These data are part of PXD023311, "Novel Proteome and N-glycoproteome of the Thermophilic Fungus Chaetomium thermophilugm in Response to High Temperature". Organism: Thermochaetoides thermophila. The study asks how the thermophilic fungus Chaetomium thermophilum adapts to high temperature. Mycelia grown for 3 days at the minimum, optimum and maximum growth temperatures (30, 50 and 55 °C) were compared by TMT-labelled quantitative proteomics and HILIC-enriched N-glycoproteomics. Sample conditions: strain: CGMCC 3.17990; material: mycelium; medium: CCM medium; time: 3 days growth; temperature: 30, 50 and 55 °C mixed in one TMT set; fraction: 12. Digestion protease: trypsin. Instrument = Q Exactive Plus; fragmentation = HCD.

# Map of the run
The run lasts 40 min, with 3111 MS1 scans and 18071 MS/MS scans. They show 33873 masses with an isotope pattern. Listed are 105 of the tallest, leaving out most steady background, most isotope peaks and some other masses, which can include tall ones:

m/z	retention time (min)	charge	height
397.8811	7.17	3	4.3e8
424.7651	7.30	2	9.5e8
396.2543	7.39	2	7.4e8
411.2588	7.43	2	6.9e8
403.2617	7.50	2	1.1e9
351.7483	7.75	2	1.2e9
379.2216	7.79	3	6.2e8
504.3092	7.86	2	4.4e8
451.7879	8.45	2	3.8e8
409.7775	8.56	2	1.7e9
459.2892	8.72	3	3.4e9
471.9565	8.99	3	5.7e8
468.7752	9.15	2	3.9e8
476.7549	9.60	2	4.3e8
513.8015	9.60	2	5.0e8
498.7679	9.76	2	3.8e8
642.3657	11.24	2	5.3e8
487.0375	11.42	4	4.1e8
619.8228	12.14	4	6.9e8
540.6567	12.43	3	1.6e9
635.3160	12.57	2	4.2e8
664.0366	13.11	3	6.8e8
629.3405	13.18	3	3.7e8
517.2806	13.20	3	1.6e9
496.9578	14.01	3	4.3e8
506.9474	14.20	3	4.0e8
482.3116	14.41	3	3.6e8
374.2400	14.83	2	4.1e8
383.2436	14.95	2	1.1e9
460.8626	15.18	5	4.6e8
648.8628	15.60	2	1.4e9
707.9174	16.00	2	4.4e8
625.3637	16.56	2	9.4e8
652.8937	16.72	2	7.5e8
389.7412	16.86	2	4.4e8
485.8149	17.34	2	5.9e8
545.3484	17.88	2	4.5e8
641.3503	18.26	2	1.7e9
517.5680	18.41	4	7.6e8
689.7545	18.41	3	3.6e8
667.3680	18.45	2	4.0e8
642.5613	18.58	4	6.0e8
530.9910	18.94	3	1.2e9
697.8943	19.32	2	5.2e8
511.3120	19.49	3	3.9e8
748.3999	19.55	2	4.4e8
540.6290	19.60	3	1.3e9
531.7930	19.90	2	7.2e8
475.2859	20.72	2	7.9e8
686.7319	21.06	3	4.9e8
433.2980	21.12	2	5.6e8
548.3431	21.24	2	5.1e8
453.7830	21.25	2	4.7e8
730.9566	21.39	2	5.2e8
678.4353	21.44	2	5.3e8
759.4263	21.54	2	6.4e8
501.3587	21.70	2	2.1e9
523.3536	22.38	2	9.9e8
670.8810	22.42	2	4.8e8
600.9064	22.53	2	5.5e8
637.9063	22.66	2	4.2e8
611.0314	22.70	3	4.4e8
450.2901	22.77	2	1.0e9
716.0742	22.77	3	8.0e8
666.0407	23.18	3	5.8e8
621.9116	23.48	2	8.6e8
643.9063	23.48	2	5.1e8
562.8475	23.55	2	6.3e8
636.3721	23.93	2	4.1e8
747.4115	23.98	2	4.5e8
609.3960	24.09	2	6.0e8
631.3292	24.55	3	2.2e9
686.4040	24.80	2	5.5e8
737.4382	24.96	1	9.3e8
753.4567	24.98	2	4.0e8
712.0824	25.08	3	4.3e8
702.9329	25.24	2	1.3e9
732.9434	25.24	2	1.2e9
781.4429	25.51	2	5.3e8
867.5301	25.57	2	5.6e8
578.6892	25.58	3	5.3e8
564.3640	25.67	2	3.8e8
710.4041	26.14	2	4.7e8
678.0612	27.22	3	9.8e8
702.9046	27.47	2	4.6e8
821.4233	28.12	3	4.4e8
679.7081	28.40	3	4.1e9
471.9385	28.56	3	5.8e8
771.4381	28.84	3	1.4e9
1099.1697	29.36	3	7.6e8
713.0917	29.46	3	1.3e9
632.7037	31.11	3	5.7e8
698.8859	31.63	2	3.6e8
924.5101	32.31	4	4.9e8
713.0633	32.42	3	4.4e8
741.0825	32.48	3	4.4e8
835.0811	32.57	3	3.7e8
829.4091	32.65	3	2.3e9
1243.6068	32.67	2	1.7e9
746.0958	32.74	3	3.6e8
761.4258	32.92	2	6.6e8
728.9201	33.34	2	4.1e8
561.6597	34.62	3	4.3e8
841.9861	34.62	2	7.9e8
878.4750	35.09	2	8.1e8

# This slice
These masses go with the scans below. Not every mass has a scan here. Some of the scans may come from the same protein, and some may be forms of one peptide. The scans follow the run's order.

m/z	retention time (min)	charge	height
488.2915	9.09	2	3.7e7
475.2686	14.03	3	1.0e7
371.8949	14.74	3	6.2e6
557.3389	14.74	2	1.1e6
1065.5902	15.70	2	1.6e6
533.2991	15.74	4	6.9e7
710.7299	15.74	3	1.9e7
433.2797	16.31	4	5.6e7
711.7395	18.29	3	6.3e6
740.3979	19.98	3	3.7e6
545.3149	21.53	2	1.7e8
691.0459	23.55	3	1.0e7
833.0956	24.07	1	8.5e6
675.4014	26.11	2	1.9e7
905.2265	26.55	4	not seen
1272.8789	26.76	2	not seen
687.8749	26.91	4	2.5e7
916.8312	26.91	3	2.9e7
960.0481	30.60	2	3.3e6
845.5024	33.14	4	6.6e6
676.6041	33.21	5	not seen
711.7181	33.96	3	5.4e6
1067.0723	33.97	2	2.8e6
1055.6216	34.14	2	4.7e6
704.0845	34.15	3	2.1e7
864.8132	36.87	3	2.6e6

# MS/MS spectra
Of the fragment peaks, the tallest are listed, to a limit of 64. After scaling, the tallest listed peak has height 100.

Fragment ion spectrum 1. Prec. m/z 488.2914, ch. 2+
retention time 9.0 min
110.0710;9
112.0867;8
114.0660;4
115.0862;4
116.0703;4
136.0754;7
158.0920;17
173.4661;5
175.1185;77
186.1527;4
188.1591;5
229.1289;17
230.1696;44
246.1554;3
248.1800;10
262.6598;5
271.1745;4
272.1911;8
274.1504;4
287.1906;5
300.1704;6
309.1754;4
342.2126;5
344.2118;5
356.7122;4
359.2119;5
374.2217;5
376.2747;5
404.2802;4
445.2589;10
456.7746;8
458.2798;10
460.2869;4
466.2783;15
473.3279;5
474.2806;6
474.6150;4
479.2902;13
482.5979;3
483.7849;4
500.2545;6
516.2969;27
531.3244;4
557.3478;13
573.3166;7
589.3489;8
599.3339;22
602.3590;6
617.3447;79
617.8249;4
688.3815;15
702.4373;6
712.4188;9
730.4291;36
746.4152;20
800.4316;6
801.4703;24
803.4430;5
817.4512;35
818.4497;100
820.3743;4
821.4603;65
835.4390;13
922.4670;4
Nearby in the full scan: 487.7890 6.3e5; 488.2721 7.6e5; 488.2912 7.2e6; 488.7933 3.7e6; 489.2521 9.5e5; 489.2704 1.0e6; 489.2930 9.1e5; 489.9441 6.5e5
Proposed sequence: [TMT6plex]-GSAATLAR, high, 99%
Marked peaks: 175.1185 = y1 | 246.1554 = y2 | 460.2869 = y4 | 531.3244 = y5 | 602.3590 = y6 | 287.1906 = b1 | 374.2217 = b2 | 445.2589 = b3 | 516.2969 = b4 | 617.3447 = b5 | 730.4291 = b6 | 801.4703 = b7 | 158.0920 = y1-17 | 229.1289 = y2-17 | 342.2126 = y3-17 | 599.3339 = b5-18 | 712.4188 = b6-18 | 589.3489 = a5 | 702.4373 = a6 | 479.2902 = p-18^2 | 112.0867 = immonium R-17 | 230.1696 = tag ion

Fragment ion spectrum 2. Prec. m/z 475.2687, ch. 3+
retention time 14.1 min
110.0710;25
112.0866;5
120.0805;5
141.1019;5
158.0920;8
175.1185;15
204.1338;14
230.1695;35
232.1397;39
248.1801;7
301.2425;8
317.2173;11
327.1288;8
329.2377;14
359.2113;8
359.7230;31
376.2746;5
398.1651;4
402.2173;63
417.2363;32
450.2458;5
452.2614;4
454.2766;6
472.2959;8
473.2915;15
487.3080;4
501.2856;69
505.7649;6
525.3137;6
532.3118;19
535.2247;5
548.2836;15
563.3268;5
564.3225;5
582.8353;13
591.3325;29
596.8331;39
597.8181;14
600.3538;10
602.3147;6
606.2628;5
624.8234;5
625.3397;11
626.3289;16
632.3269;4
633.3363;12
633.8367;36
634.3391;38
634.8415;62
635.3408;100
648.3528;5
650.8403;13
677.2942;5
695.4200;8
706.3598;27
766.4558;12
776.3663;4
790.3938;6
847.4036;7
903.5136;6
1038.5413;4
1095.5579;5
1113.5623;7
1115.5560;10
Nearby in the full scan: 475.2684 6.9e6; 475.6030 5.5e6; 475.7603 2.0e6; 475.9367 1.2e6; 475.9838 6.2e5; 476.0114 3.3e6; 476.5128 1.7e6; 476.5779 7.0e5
Proposed sequence: [TMT6plex]-VFDDK[TMT6plex]EGR, high, 99%
Marked peaks: 175.1185 = y1 | 232.1397 = y2 | 359.7230 = y4^2 | 417.2363 = y5^2 | 1095.5579 = y7 | 548.2836 = y7^2 | 329.2377 = b1 | 591.3325 = b3 | 706.3598 = b4 | 532.3118 = b5^2 | 596.8331 = b6^2 | 625.3397 = b7^2 | 158.0920 = y1-17 | 301.2425 = a1 | 112.0866 = immonium R-17 | 120.0805 = immonium F | 230.1695 = tag ion

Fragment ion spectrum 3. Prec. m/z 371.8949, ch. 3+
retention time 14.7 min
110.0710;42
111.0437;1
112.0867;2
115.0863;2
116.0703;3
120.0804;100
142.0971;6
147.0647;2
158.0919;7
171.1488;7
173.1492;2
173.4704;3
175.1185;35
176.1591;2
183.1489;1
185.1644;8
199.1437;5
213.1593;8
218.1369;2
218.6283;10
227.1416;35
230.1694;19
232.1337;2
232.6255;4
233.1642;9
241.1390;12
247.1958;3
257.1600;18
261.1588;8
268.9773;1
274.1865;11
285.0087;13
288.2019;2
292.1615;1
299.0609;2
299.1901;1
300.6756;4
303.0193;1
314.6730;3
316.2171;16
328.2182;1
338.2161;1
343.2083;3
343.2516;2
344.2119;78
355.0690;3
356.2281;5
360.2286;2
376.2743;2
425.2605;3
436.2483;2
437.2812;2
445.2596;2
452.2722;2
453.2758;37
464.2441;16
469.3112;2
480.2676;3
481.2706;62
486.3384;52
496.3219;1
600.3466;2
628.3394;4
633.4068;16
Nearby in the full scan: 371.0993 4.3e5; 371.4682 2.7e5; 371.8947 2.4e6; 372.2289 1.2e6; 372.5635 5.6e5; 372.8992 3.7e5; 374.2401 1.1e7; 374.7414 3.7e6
Proposed sequence: [TMT6plex]-NHFLVVR, fairly high, 90%
Marked peaks: 175.1185 = y1 | 274.1865 = y2 | 486.3384 = y4 | 633.4068 = y5 | 344.2119 = b1 | 481.2706 = b2 | 241.1390 = b2^2 | 628.3394 = b3 | 314.6730 = b3^2 | 158.0919 = y1-17 | 257.1600 = y2-17 | 356.2281 = y3-17 | 469.3112 = y4-17 | 464.2441 = b2-17 | 232.1337 = b2-18^2 | 232.6255 = b2-17^2 | 316.2171 = a1 | 453.2758 = a2 | 600.3466 = a3 | 171.1488 = internal VV-28 | 185.1644 = internal LV-28 | 199.1437 = internal VV | 213.1593 = internal LV | 233.1642 = internal FL-28 | 261.1588 = internal FL | 360.2286 = internal FLV | 110.0710 = immonium H | 112.0867 = immonium R-17 | 120.0804 = immonium F | 230.1694 = tag ion

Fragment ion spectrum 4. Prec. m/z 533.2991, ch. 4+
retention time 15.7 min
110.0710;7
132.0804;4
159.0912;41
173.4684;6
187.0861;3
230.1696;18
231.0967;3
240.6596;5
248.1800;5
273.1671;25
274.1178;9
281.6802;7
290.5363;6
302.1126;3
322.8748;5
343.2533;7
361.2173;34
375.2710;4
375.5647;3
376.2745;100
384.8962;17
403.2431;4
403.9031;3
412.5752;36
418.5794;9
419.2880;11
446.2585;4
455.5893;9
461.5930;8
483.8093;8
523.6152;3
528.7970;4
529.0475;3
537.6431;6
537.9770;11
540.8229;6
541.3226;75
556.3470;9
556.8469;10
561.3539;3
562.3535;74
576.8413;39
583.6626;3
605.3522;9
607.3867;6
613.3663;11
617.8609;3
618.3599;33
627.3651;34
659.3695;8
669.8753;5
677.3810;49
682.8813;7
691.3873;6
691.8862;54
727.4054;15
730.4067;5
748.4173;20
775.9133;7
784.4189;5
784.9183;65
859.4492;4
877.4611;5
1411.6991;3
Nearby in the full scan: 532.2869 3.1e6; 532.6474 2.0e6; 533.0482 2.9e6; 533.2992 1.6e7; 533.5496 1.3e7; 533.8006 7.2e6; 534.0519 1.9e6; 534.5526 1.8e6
Proposed sequence: [TMT6plex]-LHK[TMT6plex]EDATEADWK[TMT6plex], high, 99%
Marked peaks: 376.2745 = y1 | 562.3535 = y2 | 281.6802 = y2^2 | 677.3810 = y3 | 748.4173 = y4 | 877.4611 = y5 | 343.2533 = b1 | 240.6596 = b2^2 | 419.2880 = b3^2 | 483.8093 = b4^2 | 322.8748 = b4^3 | 541.3226 = b5^2 | 361.2173 = b5^3 | 576.8413 = b6^2 | 384.8962 = b6^3 | 627.3651 = b7^2 | 418.5794 = b7^3 | 691.8862 = b8^2 | 461.5930 = b8^3 | 727.4054 = b9^2 | 784.9183 = b10^2 | 523.6152 = b10^3 | 273.1671 = y2-17^2 | 659.3695 = y3-18 | 730.4067 = y4-18 | 859.4492 = y5-18 | 618.3599 = b7-18^2 | 682.8813 = b8-18^2 | 775.9133 = b10-18^2 | 528.7970 = p-18^4 | 529.0475 = p-17^4 | 231.0967 = internal TE | 274.1178 = internal DW-28 | 302.1126 = internal DW | 110.0710 = immonium H | 159.0912 = immonium W | 230.1696 = tag ion

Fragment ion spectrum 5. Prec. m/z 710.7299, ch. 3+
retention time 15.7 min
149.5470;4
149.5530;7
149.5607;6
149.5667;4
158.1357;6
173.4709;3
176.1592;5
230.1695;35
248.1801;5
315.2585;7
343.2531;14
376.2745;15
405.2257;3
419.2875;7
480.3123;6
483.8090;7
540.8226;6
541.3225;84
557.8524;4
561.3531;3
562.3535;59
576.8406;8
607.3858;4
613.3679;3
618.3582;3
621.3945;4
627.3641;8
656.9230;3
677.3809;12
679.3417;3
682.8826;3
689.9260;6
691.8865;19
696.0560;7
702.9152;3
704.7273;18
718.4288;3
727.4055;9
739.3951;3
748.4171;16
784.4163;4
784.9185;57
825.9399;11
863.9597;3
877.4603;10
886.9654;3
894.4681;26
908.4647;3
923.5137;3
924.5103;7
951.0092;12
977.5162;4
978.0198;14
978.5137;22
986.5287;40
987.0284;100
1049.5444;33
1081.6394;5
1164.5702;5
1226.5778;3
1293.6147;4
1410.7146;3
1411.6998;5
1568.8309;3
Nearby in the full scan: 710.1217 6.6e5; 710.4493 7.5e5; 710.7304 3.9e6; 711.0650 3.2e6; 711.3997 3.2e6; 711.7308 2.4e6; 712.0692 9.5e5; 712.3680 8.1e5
The same neutral mass as scan 4, at another charge and at about the same time. The peaks in common include that scan's b8^2, b9^2, b10^2, y1, y2, y3, y4 and y5.
Proposed sequence: [TMT6plex]-LHK[TMT6plex]EDATEADWK[TMT6plex], high, 99%
Marked peaks: 376.2745 = y1 | 562.3535 = y2 | 677.3809 = y3 | 748.4171 = y4 | 877.4603 = y5 | 978.5137 = y6 | 1049.5444 = y7 | 1164.5702 = y8 | 1293.6147 = y9 | 825.9399 = y10^2 | 894.4681 = y11^2 | 343.2531 = b1 | 480.3123 = b2 | 419.2875 = b3^2 | 483.8090 = b4^2 | 1081.6394 = b5 | 541.3225 = b5^2 | 576.8406 = b6^2 | 627.3641 = b7^2 | 691.8865 = b8^2 | 727.4055 = b9^2 | 1568.8309 = b10 | 784.9185 = b10^2 | 618.3582 = b7-18^2 | 682.8826 = b8-18^2 | 315.2585 = a1 | 704.7273 = p-18^3 | 739.3951 = internal HK[TMT6plex]ED | 230.1695 = tag ion

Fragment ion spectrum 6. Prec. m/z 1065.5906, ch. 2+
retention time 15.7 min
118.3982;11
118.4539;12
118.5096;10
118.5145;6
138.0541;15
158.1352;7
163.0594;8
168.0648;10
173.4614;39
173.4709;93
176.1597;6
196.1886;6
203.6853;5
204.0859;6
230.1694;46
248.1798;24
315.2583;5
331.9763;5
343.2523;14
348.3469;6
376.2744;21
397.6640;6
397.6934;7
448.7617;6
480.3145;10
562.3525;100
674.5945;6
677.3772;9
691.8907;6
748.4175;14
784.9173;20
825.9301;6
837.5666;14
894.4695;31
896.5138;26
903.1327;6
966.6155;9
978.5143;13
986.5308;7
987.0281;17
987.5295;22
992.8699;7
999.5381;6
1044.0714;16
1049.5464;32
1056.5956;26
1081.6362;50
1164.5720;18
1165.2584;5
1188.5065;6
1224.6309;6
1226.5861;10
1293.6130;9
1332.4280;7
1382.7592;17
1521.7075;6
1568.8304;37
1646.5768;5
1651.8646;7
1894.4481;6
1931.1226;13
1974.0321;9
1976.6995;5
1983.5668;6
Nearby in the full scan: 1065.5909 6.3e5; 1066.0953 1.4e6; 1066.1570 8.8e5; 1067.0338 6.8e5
The same neutral mass as scan 4, in a different charge state and at about the same time. Shared peaks include that scan's b1, b8^2, b10^2, y1, y2, y3 and y4.
Proposed sequence: [TMT6plex]-LHK[TMT6plex]EDATEADWK[TMT6plex], high, 99%
Marked peaks: 376.2744 = y1 | 562.3525 = y2 | 677.3772 = y3 | 748.4175 = y4 | 978.5143 = y6 | 1049.5464 = y7 | 1164.5720 = y8 | 1293.6130 = y9 | 825.9301 = y10^2 | 894.4695 = y11^2 | 343.2523 = b1 | 480.3145 = b2 | 837.5666 = b3 | 966.6155 = b4 | 1081.6362 = b5 | 1382.7592 = b8 | 691.8907 = b8^2 | 1568.8304 = b10 | 784.9173 = b10^2 | 315.2583 = a1 | 1056.5956 = p-18^2 | 230.1694 = tag ion

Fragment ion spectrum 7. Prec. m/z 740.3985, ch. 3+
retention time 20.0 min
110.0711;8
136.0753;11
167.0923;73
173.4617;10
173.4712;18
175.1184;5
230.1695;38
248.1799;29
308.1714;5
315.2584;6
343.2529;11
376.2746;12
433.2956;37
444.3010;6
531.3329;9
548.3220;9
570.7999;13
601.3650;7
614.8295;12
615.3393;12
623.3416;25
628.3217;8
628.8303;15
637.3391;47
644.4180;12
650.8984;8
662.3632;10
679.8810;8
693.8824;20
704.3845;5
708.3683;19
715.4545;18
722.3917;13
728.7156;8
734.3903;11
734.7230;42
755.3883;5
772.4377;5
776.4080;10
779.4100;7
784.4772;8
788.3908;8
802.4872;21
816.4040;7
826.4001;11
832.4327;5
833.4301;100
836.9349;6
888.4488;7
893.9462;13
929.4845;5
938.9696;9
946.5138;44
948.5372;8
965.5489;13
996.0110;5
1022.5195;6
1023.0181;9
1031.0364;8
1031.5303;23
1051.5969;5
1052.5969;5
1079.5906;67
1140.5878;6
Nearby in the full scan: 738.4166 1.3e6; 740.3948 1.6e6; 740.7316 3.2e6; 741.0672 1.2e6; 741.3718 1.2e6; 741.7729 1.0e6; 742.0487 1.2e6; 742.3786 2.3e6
Proposed sequence: [TMT6plex]-LTSIASYNH[Carbamidomethyl]LGNNDGK[TMT6plex], fairly high, 90%
Marked peaks: 376.2746 = y1 | 433.2956 = y2 | 548.3220 = y3 | 662.3632 = y4 | 776.4080 = y5 | 833.4301 = y6 | 946.5138 = y7 | 1140.5878 = y8 | 570.7999 = y8^2 | 788.3908 = y12^2 | 888.4488 = y14^2 | 938.9696 = y15^2 | 343.2529 = b1 | 444.3010 = b2 | 531.3329 = b3 | 644.4180 = b4 | 715.4545 = b5 | 802.4872 = b6 | 965.5489 = b7 | 1079.5906 = b8 | 637.3391 = b9^2 | 693.8824 = b10^2 | 722.3917 = b11^2 | 779.4100 = b12^2 | 893.9462 = b14^2 | 816.4040 = y6-17 | 929.4845 = y7-17 | 784.4772 = b6-18 | 628.8303 = b9-17^2 | 315.2584 = a1 | 1051.5969 = a8 | 734.3903 = p-18^3 | 734.7230 = p-17^3 | 308.1714 = internal H[Carbamidomethyl]L | 110.0711 = immonium H | 136.0753 = immonium Y | 230.1695 = tag ion | 1052.5969 = a8 M+1

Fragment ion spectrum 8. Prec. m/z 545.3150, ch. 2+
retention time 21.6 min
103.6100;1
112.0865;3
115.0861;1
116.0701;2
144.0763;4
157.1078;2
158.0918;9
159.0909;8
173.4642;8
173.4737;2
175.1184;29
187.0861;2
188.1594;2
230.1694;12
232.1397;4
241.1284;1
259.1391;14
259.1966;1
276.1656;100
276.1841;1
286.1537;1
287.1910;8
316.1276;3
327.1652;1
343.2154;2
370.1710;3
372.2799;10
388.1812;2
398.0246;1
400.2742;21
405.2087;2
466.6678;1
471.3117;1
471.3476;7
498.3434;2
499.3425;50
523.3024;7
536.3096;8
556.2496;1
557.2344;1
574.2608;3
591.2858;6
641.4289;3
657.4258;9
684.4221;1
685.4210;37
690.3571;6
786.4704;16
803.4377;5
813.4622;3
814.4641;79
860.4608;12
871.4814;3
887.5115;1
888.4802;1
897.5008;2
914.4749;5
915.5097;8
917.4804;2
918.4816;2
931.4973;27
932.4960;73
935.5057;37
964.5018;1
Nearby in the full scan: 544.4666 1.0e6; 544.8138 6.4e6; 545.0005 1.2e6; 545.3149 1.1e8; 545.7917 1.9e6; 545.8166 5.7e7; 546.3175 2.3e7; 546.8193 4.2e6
Proposed sequence: [TMT6plex]-GLVWETR, high, 99%
Marked peaks: 175.1184 = y1 | 276.1656 = y2 | 405.2087 = y3 | 591.2858 = y4 | 690.3571 = y5 | 803.4377 = y6 | 287.1910 = b1 | 400.2742 = b2 | 499.3425 = b3 | 685.4210 = b4 | 814.4641 = b5 | 915.5097 = b6 | 157.1078 = y1-18 | 158.0918 = y1-17 | 259.1391 = y2-17 | 388.1812 = y3-17 | 574.2608 = y4-17 | 897.5008 = b6-18 | 259.1966 = a1 | 372.2799 = a2 | 471.3476 = a3 | 657.4258 = a4 | 786.4704 = a5 | 887.5115 = a6 | 536.3096 = p-18^2 | 286.1537 = internal VW | 316.1276 = internal WE | 112.0865 = immonium R-17 | 159.0909 = immonium W | 230.1694 = tag ion

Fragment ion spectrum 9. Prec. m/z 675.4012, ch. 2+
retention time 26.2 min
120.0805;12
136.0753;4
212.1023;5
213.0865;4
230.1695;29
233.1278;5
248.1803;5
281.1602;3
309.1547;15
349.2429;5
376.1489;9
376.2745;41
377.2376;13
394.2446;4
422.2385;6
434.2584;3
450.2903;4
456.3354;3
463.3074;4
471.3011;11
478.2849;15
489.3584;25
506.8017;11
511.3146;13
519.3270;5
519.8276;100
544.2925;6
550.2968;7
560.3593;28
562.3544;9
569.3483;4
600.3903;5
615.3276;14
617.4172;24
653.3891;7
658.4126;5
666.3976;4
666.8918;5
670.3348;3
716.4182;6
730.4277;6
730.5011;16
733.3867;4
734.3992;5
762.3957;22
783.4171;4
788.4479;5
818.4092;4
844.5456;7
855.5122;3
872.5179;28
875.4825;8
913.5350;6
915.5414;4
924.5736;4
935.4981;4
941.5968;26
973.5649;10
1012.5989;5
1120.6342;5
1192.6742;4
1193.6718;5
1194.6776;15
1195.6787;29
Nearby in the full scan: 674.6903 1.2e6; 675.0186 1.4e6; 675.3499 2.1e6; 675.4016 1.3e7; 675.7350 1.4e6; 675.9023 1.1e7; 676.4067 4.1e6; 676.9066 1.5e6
Proposed sequence: no peptide assigned
Seems to contain ions of: [TMT6plex]-NAEAFIPDPYDPSK[TMT6plex] [z=3] - 376.2745 = y1 | 463.3074 = y2 | 544.2925 = b3 | 560.3593 = y3 | 615.3276 = b4 | 762.3957 = b5 | 875.4825 = b6 | 935.4981 = y6

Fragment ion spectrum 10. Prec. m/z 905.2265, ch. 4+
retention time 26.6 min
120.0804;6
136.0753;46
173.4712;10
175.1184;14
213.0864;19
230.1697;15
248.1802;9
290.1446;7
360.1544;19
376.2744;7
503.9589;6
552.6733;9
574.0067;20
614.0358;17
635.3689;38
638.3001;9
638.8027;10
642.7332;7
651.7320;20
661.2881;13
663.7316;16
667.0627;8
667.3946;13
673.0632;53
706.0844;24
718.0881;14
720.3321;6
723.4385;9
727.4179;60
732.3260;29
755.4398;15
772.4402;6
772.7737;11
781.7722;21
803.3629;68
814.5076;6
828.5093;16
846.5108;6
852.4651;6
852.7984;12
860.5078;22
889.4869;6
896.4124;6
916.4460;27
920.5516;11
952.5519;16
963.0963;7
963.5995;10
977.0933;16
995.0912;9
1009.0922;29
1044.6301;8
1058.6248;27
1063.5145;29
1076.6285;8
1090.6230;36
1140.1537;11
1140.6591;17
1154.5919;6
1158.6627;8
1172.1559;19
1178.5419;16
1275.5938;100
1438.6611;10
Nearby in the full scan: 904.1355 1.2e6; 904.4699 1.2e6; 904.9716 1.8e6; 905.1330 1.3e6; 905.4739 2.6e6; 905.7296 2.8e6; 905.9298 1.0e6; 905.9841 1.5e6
Proposed sequence: [TMT6plex]-K[TMT6plex]EM[Oxidation]ASMK[TMT6plex]PLPSIYYPDFIAANQEDR, low, 60%; [TMT6plex]-K[TMT6plex]EMASM[Oxidation]K[TMT6plex]PLPSIYYPDFIAANQEDR, low, 40%
The doubt is over which residue is modified.
Marked peaks under the best match: 175.1184 = y1 | 290.1446 = y2 | 661.2881 = y5 | 732.3260 = y6 | 803.3629 = y7 | 916.4460 = y8 | 1063.5145 = y9 | 1178.5419 = y10 | 1275.5938 = y11 | 638.3001 = y11^2 | 1438.6611 = y12 | 755.4398 = b7^2 | 503.9589 = b7^3 | 860.5078 = b9^2 | 574.0067 = b9^3 | 952.5519 = b11^2 | 635.3689 = b11^3 | 1009.0922 = b12^2 | 673.0632 = b12^3 | 1090.6230 = b13^2 | 727.4179 = b13^3 | 1172.1559 = b14^2 | 781.7722 = b14^3 | 852.4651 = b16^3 | 213.0864 = internal PD | 360.1544 = internal PDF | 120.0804 = immonium F | 136.0753 = immonium Y | 230.1697 = tag ion | 638.8027 = y11^2 M+1 | 852.7984 = b16^3 M+1

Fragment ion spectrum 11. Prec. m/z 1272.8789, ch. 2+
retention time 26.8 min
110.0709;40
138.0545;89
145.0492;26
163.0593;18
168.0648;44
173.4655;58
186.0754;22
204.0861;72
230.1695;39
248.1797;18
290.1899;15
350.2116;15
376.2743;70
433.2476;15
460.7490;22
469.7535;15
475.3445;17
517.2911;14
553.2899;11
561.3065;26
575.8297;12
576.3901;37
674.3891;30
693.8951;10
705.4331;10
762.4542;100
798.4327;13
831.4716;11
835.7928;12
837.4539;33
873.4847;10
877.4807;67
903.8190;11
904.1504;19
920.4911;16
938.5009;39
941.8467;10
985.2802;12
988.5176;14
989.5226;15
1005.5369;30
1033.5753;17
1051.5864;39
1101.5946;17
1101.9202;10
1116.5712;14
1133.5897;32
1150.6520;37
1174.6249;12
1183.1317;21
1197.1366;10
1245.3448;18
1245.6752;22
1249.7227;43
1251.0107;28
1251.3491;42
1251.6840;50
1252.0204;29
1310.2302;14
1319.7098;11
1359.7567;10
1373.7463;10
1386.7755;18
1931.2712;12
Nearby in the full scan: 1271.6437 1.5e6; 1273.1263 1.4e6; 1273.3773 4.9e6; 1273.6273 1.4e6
Proposed sequence: unknown

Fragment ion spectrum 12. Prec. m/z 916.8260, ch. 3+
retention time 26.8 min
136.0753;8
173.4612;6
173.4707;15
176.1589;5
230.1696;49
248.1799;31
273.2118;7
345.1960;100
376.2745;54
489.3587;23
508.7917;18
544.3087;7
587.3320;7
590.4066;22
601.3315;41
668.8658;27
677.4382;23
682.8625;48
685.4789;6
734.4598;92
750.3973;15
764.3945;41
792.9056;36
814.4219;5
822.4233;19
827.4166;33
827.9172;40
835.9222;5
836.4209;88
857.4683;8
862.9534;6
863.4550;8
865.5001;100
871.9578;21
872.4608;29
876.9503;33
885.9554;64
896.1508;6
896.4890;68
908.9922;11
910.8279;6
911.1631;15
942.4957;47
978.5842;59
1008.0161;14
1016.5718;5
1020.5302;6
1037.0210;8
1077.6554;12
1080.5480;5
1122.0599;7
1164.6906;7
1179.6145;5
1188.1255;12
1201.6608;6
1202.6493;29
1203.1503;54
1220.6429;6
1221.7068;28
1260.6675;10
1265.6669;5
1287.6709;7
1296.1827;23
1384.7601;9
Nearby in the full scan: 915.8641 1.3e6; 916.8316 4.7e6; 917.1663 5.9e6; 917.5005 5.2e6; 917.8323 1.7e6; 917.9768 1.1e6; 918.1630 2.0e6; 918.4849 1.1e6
Proposed sequence: [TMT6plex]-N[Deamidated]GK[TMT6plex]QEANYYGSVIMGSTIK[TMT6plex], high, 99%
Marked peaks: 376.2745 = y1 | 489.3587 = y2 | 590.4066 = y3 | 677.4382 = y4 | 734.4598 = y5 | 865.5001 = y6 | 978.5842 = y7 | 1077.6554 = y8 | 1164.6906 = y9 | 1221.7068 = y10 | 1384.7601 = y11 | 1202.6493 = y18^2 | 345.1960 = b1 | 1016.5718 = b5 | 508.7917 = b5^2 | 544.3087 = b6^2 | 1201.6608 = b7 | 601.3315 = b7^2 | 682.8625 = b8^2 | 764.3945 = b9^2 | 792.9056 = b10^2 | 836.4209 = b11^2 | 885.9554 = b12^2 | 942.4957 = b13^2 | 1008.0161 = b14^2 | 827.4166 = b11-18^2 | 876.9503 = b12-18^2 | 1122.0599 = b17-17^2 | 910.8279 = p-18^3 | 911.1631 = p-17^3 | 136.0753 = immonium Y | 230.1696 = tag ion | 827.9172 = b11-18^2 M+1 | 1203.1503 = y18^2 M+1

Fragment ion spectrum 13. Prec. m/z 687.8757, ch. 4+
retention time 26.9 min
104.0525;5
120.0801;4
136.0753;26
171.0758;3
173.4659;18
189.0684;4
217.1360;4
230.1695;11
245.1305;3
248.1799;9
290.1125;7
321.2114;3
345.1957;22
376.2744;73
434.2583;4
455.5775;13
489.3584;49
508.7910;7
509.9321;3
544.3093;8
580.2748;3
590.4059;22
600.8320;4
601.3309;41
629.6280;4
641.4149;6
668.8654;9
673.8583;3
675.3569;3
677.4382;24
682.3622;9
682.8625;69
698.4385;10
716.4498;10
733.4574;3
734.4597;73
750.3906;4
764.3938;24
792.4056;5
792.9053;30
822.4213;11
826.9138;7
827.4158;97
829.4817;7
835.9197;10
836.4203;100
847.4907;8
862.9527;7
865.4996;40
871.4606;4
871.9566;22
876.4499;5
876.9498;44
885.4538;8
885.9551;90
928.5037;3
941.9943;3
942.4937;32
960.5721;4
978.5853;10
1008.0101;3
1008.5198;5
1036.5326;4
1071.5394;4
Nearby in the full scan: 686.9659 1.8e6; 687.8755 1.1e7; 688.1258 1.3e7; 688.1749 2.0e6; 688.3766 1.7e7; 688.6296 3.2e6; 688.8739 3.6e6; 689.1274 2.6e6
Same neutral mass as scan 12, at another charge and at about the same time. Shared peaks include that scan's b14^2, y1, y2, y3, y4, y5, y6 and y7.
Proposed sequence: [TMT6plex]-N[Deamidated]GK[TMT6plex]QEANYYGSVIMGSTIK[TMT6plex], high, 99%
Marked peaks: 376.2744 = y1 | 489.3584 = y2 | 590.4059 = y3 | 677.4382 = y4 | 734.4597 = y5 | 865.4996 = y6 | 978.5853 = y7 | 345.1957 = b1 | 508.7910 = b5^2 | 544.3093 = b6^2 | 601.3309 = b7^2 | 682.8625 = b8^2 | 764.3938 = b9^2 | 792.9053 = b10^2 | 836.4203 = b11^2 | 885.9551 = b12^2 | 942.4937 = b13^2 | 1008.0101 = b14^2 | 1036.5326 = b15^2 | 716.4498 = y5-18 | 847.4907 = y6-18 | 960.5721 = y7-18 | 673.8583 = b8-18^2 | 827.4158 = b11-18^2 | 876.9498 = b12-18^2 | 1071.5394 = b16-17^2 | 189.0684 = internal MG | 217.1360 = internal IM-28 | 245.1305 = internal IM | 104.0525 = immonium M | 136.0753 = immonium Y | 230.1695 = tag ion | 1008.5198 = b14^2 M+1

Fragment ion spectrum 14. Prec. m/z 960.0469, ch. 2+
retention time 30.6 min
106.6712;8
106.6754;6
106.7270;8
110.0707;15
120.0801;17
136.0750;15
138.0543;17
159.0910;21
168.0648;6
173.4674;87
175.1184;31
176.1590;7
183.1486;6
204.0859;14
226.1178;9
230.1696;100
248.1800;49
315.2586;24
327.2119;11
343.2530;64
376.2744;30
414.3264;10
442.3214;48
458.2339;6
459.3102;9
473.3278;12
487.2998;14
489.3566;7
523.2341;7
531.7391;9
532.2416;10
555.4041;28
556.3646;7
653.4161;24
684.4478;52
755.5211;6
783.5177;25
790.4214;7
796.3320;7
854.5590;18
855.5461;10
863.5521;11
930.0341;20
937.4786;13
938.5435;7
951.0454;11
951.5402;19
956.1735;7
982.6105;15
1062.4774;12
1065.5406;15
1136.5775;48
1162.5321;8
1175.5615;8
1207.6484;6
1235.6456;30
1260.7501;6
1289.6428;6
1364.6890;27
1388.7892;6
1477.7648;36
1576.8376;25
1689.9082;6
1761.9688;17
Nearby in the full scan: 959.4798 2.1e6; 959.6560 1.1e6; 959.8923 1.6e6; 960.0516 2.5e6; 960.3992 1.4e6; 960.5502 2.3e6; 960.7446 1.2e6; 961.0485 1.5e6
Proposed sequence: not identified

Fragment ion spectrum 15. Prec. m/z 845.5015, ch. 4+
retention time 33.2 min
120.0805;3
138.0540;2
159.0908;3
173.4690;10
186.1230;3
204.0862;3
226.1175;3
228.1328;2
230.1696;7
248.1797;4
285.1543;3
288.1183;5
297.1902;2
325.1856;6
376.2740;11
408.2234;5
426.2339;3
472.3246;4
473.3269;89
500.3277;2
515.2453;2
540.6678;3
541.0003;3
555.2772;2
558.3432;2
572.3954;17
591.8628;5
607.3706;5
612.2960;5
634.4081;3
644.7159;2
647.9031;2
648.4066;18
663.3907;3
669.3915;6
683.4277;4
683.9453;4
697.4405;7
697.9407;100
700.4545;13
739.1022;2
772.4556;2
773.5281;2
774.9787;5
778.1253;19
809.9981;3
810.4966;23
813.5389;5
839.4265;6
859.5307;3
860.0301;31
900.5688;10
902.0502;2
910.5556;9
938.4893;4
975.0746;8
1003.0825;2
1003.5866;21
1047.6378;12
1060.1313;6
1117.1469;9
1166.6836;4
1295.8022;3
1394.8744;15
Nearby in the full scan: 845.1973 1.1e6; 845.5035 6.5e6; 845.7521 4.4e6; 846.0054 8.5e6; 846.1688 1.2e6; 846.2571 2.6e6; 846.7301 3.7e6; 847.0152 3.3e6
Proposed sequence: [TMT6plex]-SVK[TMT6plex]PAGPSLVPGAVTEGLNVFSLQVPK[TMT6plex], high, 99%
Marked peaks: 376.2740 = y1 | 473.3269 = y2 | 572.3954 = y3 | 700.4545 = y4 | 813.5389 = y5 | 900.5688 = y6 | 1047.6378 = y7 | 773.5281 = b3 | 591.8628 = b8^2 | 1295.8022 = b9 | 648.4066 = b9^2 | 1394.8744 = b10 | 697.9407 = b10^2 | 774.9787 = b12^2 | 810.4966 = b13^2 | 860.0301 = b14^2 | 910.5556 = b15^2 | 975.0746 = b16^2 | 1003.5866 = b17^2 | 1060.1313 = b18^2 | 1117.1469 = b19^2 | 1166.6836 = b20^2 | 683.4277 = y4-17 | 226.1175 = internal PAG | 228.1328 = internal LN | 285.1543 = internal GLN | 288.1183 = internal TEG | 325.1856 = internal QVP | 426.2339 = internal PGAVT | 555.2772 = internal PGAVTE | 120.0805 = immonium F | 230.1696 = tag ion

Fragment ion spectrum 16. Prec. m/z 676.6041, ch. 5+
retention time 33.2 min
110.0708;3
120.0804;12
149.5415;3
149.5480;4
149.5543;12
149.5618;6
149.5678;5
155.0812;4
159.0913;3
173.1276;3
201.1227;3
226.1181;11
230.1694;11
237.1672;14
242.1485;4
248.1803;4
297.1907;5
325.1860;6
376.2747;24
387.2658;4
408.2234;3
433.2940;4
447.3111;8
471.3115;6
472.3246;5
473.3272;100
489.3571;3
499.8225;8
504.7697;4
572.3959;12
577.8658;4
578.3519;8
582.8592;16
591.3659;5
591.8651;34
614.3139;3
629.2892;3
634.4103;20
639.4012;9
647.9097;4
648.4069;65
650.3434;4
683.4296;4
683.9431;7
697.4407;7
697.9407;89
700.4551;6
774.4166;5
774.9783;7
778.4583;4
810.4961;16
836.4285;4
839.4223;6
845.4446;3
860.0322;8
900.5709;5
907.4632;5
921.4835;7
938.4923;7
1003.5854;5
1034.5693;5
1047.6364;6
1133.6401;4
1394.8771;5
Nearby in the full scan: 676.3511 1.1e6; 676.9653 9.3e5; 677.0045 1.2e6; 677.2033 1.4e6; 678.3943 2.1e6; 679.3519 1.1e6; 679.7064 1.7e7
Same neutral mass as scan 15, in a different charge state and at about the same time. Shared peaks include that scan's b14^2, b17^2, y1, y2, y3, y4, y6 and y7.
Proposed sequence: [TMT6plex]-SVK[TMT6plex]PAGPSLVPGAVTEGLNVFSLQVPK[TMT6plex], high, 99%
Marked peaks: 376.2747 = y1 | 473.3272 = y2 | 237.1672 = y2^2 | 572.3959 = y3 | 700.4551 = y4 | 900.5709 = y6 | 1047.6364 = y7 | 387.2658 = b3^2 | 471.3115 = b5^2 | 499.8225 = b6^2 | 591.8651 = b8^2 | 648.4069 = b9^2 | 1394.8771 = b10 | 697.9407 = b10^2 | 774.9783 = b12^2 | 810.4961 = b13^2 | 860.0322 = b14^2 | 1003.5854 = b17^2 | 683.4296 = y4-17 | 582.8592 = b8-18^2 | 639.4012 = b9-18^2 | 155.0812 = internal GP | 173.1276 = internal SL-28 | 201.1227 = internal SL | 226.1181 = internal PAG | 242.1485 = internal LQ | 325.1860 = internal QVP | 120.0804 = immonium F | 230.1694 = tag ion

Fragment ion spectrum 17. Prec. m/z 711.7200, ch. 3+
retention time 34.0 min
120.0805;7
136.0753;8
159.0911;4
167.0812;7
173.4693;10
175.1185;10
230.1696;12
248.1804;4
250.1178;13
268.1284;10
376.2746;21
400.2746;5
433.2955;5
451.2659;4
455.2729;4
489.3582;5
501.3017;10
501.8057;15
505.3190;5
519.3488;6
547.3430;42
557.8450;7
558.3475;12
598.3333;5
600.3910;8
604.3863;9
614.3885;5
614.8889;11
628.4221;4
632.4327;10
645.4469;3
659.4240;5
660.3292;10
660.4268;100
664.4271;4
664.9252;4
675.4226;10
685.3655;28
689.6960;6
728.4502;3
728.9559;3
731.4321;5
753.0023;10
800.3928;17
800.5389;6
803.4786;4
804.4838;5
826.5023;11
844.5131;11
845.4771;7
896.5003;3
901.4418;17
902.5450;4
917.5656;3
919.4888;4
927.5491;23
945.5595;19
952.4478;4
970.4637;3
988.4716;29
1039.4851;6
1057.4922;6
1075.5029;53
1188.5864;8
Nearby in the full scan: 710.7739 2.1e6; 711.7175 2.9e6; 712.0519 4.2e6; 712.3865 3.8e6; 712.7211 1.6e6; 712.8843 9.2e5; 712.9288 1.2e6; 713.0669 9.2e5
Proposed sequence: [TMT6plex]-LGFLPSTLSSTDSFYLR, high, 99%
Marked peaks: 175.1185 = y1 | 451.2659 = y3 | 598.3333 = y4 | 685.3655 = y5 | 800.3928 = y6 | 901.4418 = y7 | 988.4716 = y8 | 1075.5029 = y9 | 1188.5864 = y10 | 400.2746 = b2 | 547.3430 = b3 | 660.4268 = b4 | 844.5131 = b6 | 945.5595 = b7 | 970.4637 = y8-18 | 1057.4922 = y9-18 | 826.5023 = b6-18 | 927.5491 = b7-18 | 519.3488 = a3 | 632.4327 = a4 | 917.5656 = a7 | 120.0805 = immonium F | 136.0753 = immonium Y | 230.1696 = tag ion
Probably mixed in: [TMT6plex]-K[TMT6plex]DIADLIVQAVEK[TMT6plex] [z=3] - 376.2746 = y1 | 505.3190 = y2 | 604.3863 = y3 | 675.4226 = y4 | 803.4786 = y5 | 902.5450 = y6

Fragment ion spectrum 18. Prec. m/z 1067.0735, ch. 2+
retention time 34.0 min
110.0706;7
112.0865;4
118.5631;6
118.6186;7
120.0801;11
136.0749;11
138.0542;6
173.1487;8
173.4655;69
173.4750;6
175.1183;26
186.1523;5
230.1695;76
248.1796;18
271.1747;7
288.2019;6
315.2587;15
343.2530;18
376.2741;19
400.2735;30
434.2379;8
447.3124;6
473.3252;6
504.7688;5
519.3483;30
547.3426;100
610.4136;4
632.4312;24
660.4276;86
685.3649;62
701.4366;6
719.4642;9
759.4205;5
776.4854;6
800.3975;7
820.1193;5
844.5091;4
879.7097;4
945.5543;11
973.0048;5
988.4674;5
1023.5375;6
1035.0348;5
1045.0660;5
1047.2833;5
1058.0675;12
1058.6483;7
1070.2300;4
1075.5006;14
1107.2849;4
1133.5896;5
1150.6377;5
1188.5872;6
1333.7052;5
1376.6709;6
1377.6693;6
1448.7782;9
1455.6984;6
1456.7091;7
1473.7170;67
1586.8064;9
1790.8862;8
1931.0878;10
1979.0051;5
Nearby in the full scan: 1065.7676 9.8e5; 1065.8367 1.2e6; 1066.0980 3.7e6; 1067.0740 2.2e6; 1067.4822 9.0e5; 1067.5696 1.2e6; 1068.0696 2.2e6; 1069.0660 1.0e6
Same neutral mass as scan 17, at another charge and at about the same time. The peaks in common include that scan's b6, b7, y1, y5, y6, y8, y9 and y10.
Proposed sequence: [TMT6plex]-LGFLPSTLSSTDSFYLR, high, 99%
Marked peaks: 175.1183 = y1 | 288.2019 = y2 | 685.3649 = y5 | 800.3975 = y6 | 988.4674 = y8 | 1075.5006 = y9 | 1188.5872 = y10 | 1376.6709 = y12 | 1473.7170 = y13 | 1586.8064 = y14 | 1790.8862 = y16 | 343.2530 = b1 | 400.2735 = b2 | 547.3426 = b3 | 660.4276 = b4 | 844.5091 = b6 | 945.5543 = b7 | 1058.6483 = b8 | 1448.7782 = b12 | 271.1747 = y2-17 | 434.2379 = y3-17 | 1455.6984 = y13-18 | 315.2587 = a1 | 519.3483 = a3 | 632.4312 = a4 | 1058.0675 = p-18^2 | 112.0865 = immonium R-17 | 120.0801 = immonium F | 136.0749 = immonium Y | 230.1695 = tag ion | 1377.6693 = y12 M+1 | 1456.7091 = y13-18 M+1

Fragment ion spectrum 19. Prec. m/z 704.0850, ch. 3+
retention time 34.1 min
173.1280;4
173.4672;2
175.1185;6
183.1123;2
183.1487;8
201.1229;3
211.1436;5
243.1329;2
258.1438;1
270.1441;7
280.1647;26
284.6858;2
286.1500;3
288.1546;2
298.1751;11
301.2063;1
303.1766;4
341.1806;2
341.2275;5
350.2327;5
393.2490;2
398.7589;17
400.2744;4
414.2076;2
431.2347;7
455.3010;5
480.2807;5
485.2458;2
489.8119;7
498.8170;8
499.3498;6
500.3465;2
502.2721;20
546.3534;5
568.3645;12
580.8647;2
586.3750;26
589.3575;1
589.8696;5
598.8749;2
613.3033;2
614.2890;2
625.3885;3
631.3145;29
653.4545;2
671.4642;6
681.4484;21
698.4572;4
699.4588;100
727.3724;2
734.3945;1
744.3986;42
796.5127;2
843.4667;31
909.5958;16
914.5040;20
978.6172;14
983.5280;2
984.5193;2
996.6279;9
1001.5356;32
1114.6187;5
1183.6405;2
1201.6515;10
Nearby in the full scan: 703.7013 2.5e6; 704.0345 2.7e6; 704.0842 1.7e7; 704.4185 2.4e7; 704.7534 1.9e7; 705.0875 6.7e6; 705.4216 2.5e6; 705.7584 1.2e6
Proposed sequence: [TMT6plex]-AVVSLPISLSAVLEAQQR, high, 99%
Marked peaks: 175.1185 = y1 | 303.1766 = y2 | 431.2347 = y3 | 502.2721 = y4 | 631.3145 = y5 | 744.3986 = y6 | 843.4667 = y7 | 914.5040 = y8 | 1001.5356 = y9 | 1114.6187 = y10 | 1201.6515 = y11 | 301.2063 = b1 | 400.2744 = b2 | 586.3750 = b4 | 699.4588 = b5 | 796.5127 = b6 | 909.5958 = b7 | 996.6279 = b8 | 286.1500 = y2-17 | 414.2076 = y3-17 | 485.2458 = y4-17 | 613.3033 = y5-18 | 614.2890 = y5-17 | 727.3724 = y6-17 | 983.5280 = y9-18 | 1183.6405 = y11-18 | 568.3645 = b4-18 | 681.4484 = b5-18 | 978.6172 = b8-18 | 671.4642 = a5 | 173.1280 = internal SL-28 | 183.1123 = internal SL-18 | 183.1487 = internal LP-28 | 201.1229 = internal SL | 211.1436 = internal LP | 243.1329 = internal LE | 258.1438 = internal SAV | 270.1441 = internal SLS-18 | 280.1647 = internal SLP-18 | 288.1546 = internal SLS | 298.1751 = internal SLP

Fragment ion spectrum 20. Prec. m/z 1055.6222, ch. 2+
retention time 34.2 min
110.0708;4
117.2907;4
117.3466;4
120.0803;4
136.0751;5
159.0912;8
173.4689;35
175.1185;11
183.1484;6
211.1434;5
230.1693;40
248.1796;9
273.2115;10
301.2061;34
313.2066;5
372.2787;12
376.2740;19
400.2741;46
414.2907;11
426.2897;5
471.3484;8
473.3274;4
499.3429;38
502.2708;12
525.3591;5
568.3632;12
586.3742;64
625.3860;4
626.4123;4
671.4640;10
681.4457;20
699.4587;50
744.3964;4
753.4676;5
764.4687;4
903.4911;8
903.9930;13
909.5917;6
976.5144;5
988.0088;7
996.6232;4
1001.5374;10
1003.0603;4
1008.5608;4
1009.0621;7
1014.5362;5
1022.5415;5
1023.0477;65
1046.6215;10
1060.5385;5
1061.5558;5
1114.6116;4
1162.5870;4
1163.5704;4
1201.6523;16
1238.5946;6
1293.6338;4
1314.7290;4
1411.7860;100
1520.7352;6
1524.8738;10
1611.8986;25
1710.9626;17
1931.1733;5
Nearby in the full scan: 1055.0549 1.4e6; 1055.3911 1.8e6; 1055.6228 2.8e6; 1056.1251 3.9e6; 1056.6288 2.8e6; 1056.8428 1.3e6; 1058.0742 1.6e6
The same neutral mass as scan 19, in a different charge state and at about the same time. The peaks in common include that scan's b7, b8, y1, y4, y6, y9, y10 and y11.
Proposed sequence: [TMT6plex]-AVVSLPISLSAVLEAQQR, high, 99%
Marked peaks: 175.1185 = y1 | 502.2708 = y4 | 744.3964 = y6 | 1001.5374 = y9 | 1114.6116 = y10 | 1201.6523 = y11 | 1314.7290 = y12 | 1411.7860 = y13 | 1524.8738 = y14 | 1611.8986 = y15 | 1710.9626 = y16 | 301.2061 = b1 | 400.2741 = b2 | 499.3429 = b3 | 586.3742 = b4 | 699.4587 = b5 | 909.5917 = b7 | 996.6232 = b8 | 568.3632 = b4-18 | 681.4457 = b5-18 | 273.2115 = a1 | 372.2787 = a2 | 471.3484 = a3 | 671.4640 = a5 | 1046.6215 = p-18^2 | 183.1484 = internal LP-28 | 211.1434 = internal LP | 230.1693 = tag ion

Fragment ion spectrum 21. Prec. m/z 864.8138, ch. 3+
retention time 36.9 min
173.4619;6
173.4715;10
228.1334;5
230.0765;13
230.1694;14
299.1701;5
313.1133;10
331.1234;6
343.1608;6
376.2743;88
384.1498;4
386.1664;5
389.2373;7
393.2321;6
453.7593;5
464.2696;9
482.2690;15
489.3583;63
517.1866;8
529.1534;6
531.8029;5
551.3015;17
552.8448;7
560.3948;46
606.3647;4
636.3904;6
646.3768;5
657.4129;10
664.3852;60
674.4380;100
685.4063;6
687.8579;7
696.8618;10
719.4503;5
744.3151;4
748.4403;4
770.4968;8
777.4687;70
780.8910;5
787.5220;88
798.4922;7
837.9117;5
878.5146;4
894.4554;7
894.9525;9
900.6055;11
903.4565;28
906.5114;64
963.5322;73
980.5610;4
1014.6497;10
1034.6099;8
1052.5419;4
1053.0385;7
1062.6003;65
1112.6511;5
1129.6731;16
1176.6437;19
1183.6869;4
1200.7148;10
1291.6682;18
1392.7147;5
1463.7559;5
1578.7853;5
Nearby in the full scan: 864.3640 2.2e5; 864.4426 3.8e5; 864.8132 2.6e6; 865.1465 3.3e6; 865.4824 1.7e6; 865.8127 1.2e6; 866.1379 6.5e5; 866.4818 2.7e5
Proposed sequence: [TMT6plex]-YASIIEGVNDTADNLLNAIK[TMT6plex], high, 99%
Marked peaks: 376.2743 = y1 | 489.3583 = y2 | 560.3948 = y3 | 674.4380 = y4 | 787.5220 = y5 | 900.6055 = y6 | 1014.6497 = y7 | 1129.6731 = y8 | 1200.7148 = y9 | 393.2321 = b1 | 464.2696 = b2 | 551.3015 = b3 | 664.3852 = b4 | 777.4687 = b5 | 906.5114 = b6 | 963.5322 = b7 | 1062.6003 = b8 | 1176.6437 = b9 | 1291.6682 = b10 | 1392.7147 = b11 | 1463.7559 = b12 | 1578.7853 = b13 | 657.4129 = y4-17 | 770.4968 = y5-17 | 1112.6511 = y8-17 | 1183.6869 = y9-17 | 646.3768 = b4-18 | 636.3904 = a4 | 878.5146 = a6 | 1034.6099 = a8 | 228.1334 = internal NL | 230.0765 = internal ND | 299.1701 = internal LNA | 313.1133 = internal NDT-18 | 331.1234 = internal NDT | 343.1608 = internal DNL | 386.1664 = internal GVND | 230.1694 = tag ion

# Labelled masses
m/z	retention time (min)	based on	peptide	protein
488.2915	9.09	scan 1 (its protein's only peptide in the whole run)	[TMT6plex]-GSAATLAR	Putative mitochondrial carnitine protein (G0S6R4) (rests on one peptide)
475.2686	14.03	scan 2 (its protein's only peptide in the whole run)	[TMT6plex]-VFDDK[TMT6plex]EGR	Serine/threonine-protein phosphatase 2A activator (G0SCD0) (rests on one peptide)
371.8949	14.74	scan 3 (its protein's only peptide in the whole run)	[TMT6plex]-NHFLVVR	Alpha-acetolactate decarboxylase (G0S2Z2) (rests on one peptide)
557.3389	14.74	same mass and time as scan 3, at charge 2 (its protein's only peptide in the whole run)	[TMT6plex]-NHFLVVR	Alpha-acetolactate decarboxylase (G0S2Z2) (rests on one peptide)
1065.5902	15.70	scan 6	[TMT6plex]-LHK[TMT6plex]EDATEADWK[TMT6plex]	inositol-3-phosphate synthase (G0SDP4)
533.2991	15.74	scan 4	[TMT6plex]-LHK[TMT6plex]EDATEADWK[TMT6plex]	inositol-3-phosphate synthase (G0SDP4)
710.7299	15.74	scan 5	[TMT6plex]-LHK[TMT6plex]EDATEADWK[TMT6plex]	inositol-3-phosphate synthase (G0SDP4)
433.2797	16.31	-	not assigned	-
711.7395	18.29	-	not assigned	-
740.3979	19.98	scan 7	[TMT6plex]-LTSIASYNH[Carbamidomethyl]LGNNDGK[TMT6plex]	inositol-3-phosphate synthase (G0SDP4)
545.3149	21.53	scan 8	[TMT6plex]-GLVWETR	inositol-3-phosphate synthase (G0SDP4)
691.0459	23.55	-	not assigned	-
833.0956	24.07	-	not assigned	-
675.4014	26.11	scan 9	not assigned	-
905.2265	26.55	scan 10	[TMT6plex]-K[TMT6plex]EM[Oxidation]ASMK[TMT6plex]PLPSIYYPDFIAANQEDR (site uncertain)	inositol-3-phosphate synthase (G0SDP4)
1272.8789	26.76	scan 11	not assigned	-
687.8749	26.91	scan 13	[TMT6plex]-N[Deamidated]GK[TMT6plex]QEANYYGSVIMGSTIK[TMT6plex]	inositol-3-phosphate synthase (G0SDP4)
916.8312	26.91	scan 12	[TMT6plex]-N[Deamidated]GK[TMT6plex]QEANYYGSVIMGSTIK[TMT6plex]	inositol-3-phosphate synthase (G0SDP4)
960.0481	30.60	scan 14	not assigned	-
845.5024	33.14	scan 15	[TMT6plex]-SVK[TMT6plex]PAGPSLVPGAVTEGLNVFSLQVPK[TMT6plex]	CTHT_0025050
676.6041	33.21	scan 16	[TMT6plex]-SVK[TMT6plex]PAGPSLVPGAVTEGLNVFSLQVPK[TMT6plex]	CTHT_0025050
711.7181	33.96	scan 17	[TMT6plex]-LGFLPSTLSSTDSFYLR	3-phytase (G0SHG8)
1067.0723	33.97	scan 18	[TMT6plex]-LGFLPSTLSSTDSFYLR	3-phytase (G0SHG8)
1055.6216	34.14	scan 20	[TMT6plex]-AVVSLPISLSAVLEAQQR	CTHT_0025050
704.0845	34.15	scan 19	[TMT6plex]-AVVSLPISLSAVLEAQQR	CTHT_0025050
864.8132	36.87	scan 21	[TMT6plex]-YASIIEGVNDTADNLLNAIK[TMT6plex]	inositol-3-phosphate synthase (G0SDP4)

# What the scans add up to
- Scans 4, 5, 6, 7, 8, 10, 12, 13 and 21: 6 peptides of inositol-3-phosphate synthase (CTHT_0052500, G0SDP4, Chaetomium thermophilum). These scans cover residues 119-144, 203-227, 272-291, 365-380 and 483-494 of its 552 residues.
- Scans 15, 16, 19 and 20: 2 peptides of Pyruvate dehydrogenase complex protein X component, mitochondrial (CTHT_0025050, G0S5Q0, Chaetomium thermophilum). These scans cover residues 273-290 and 390-416 of its 442 residues.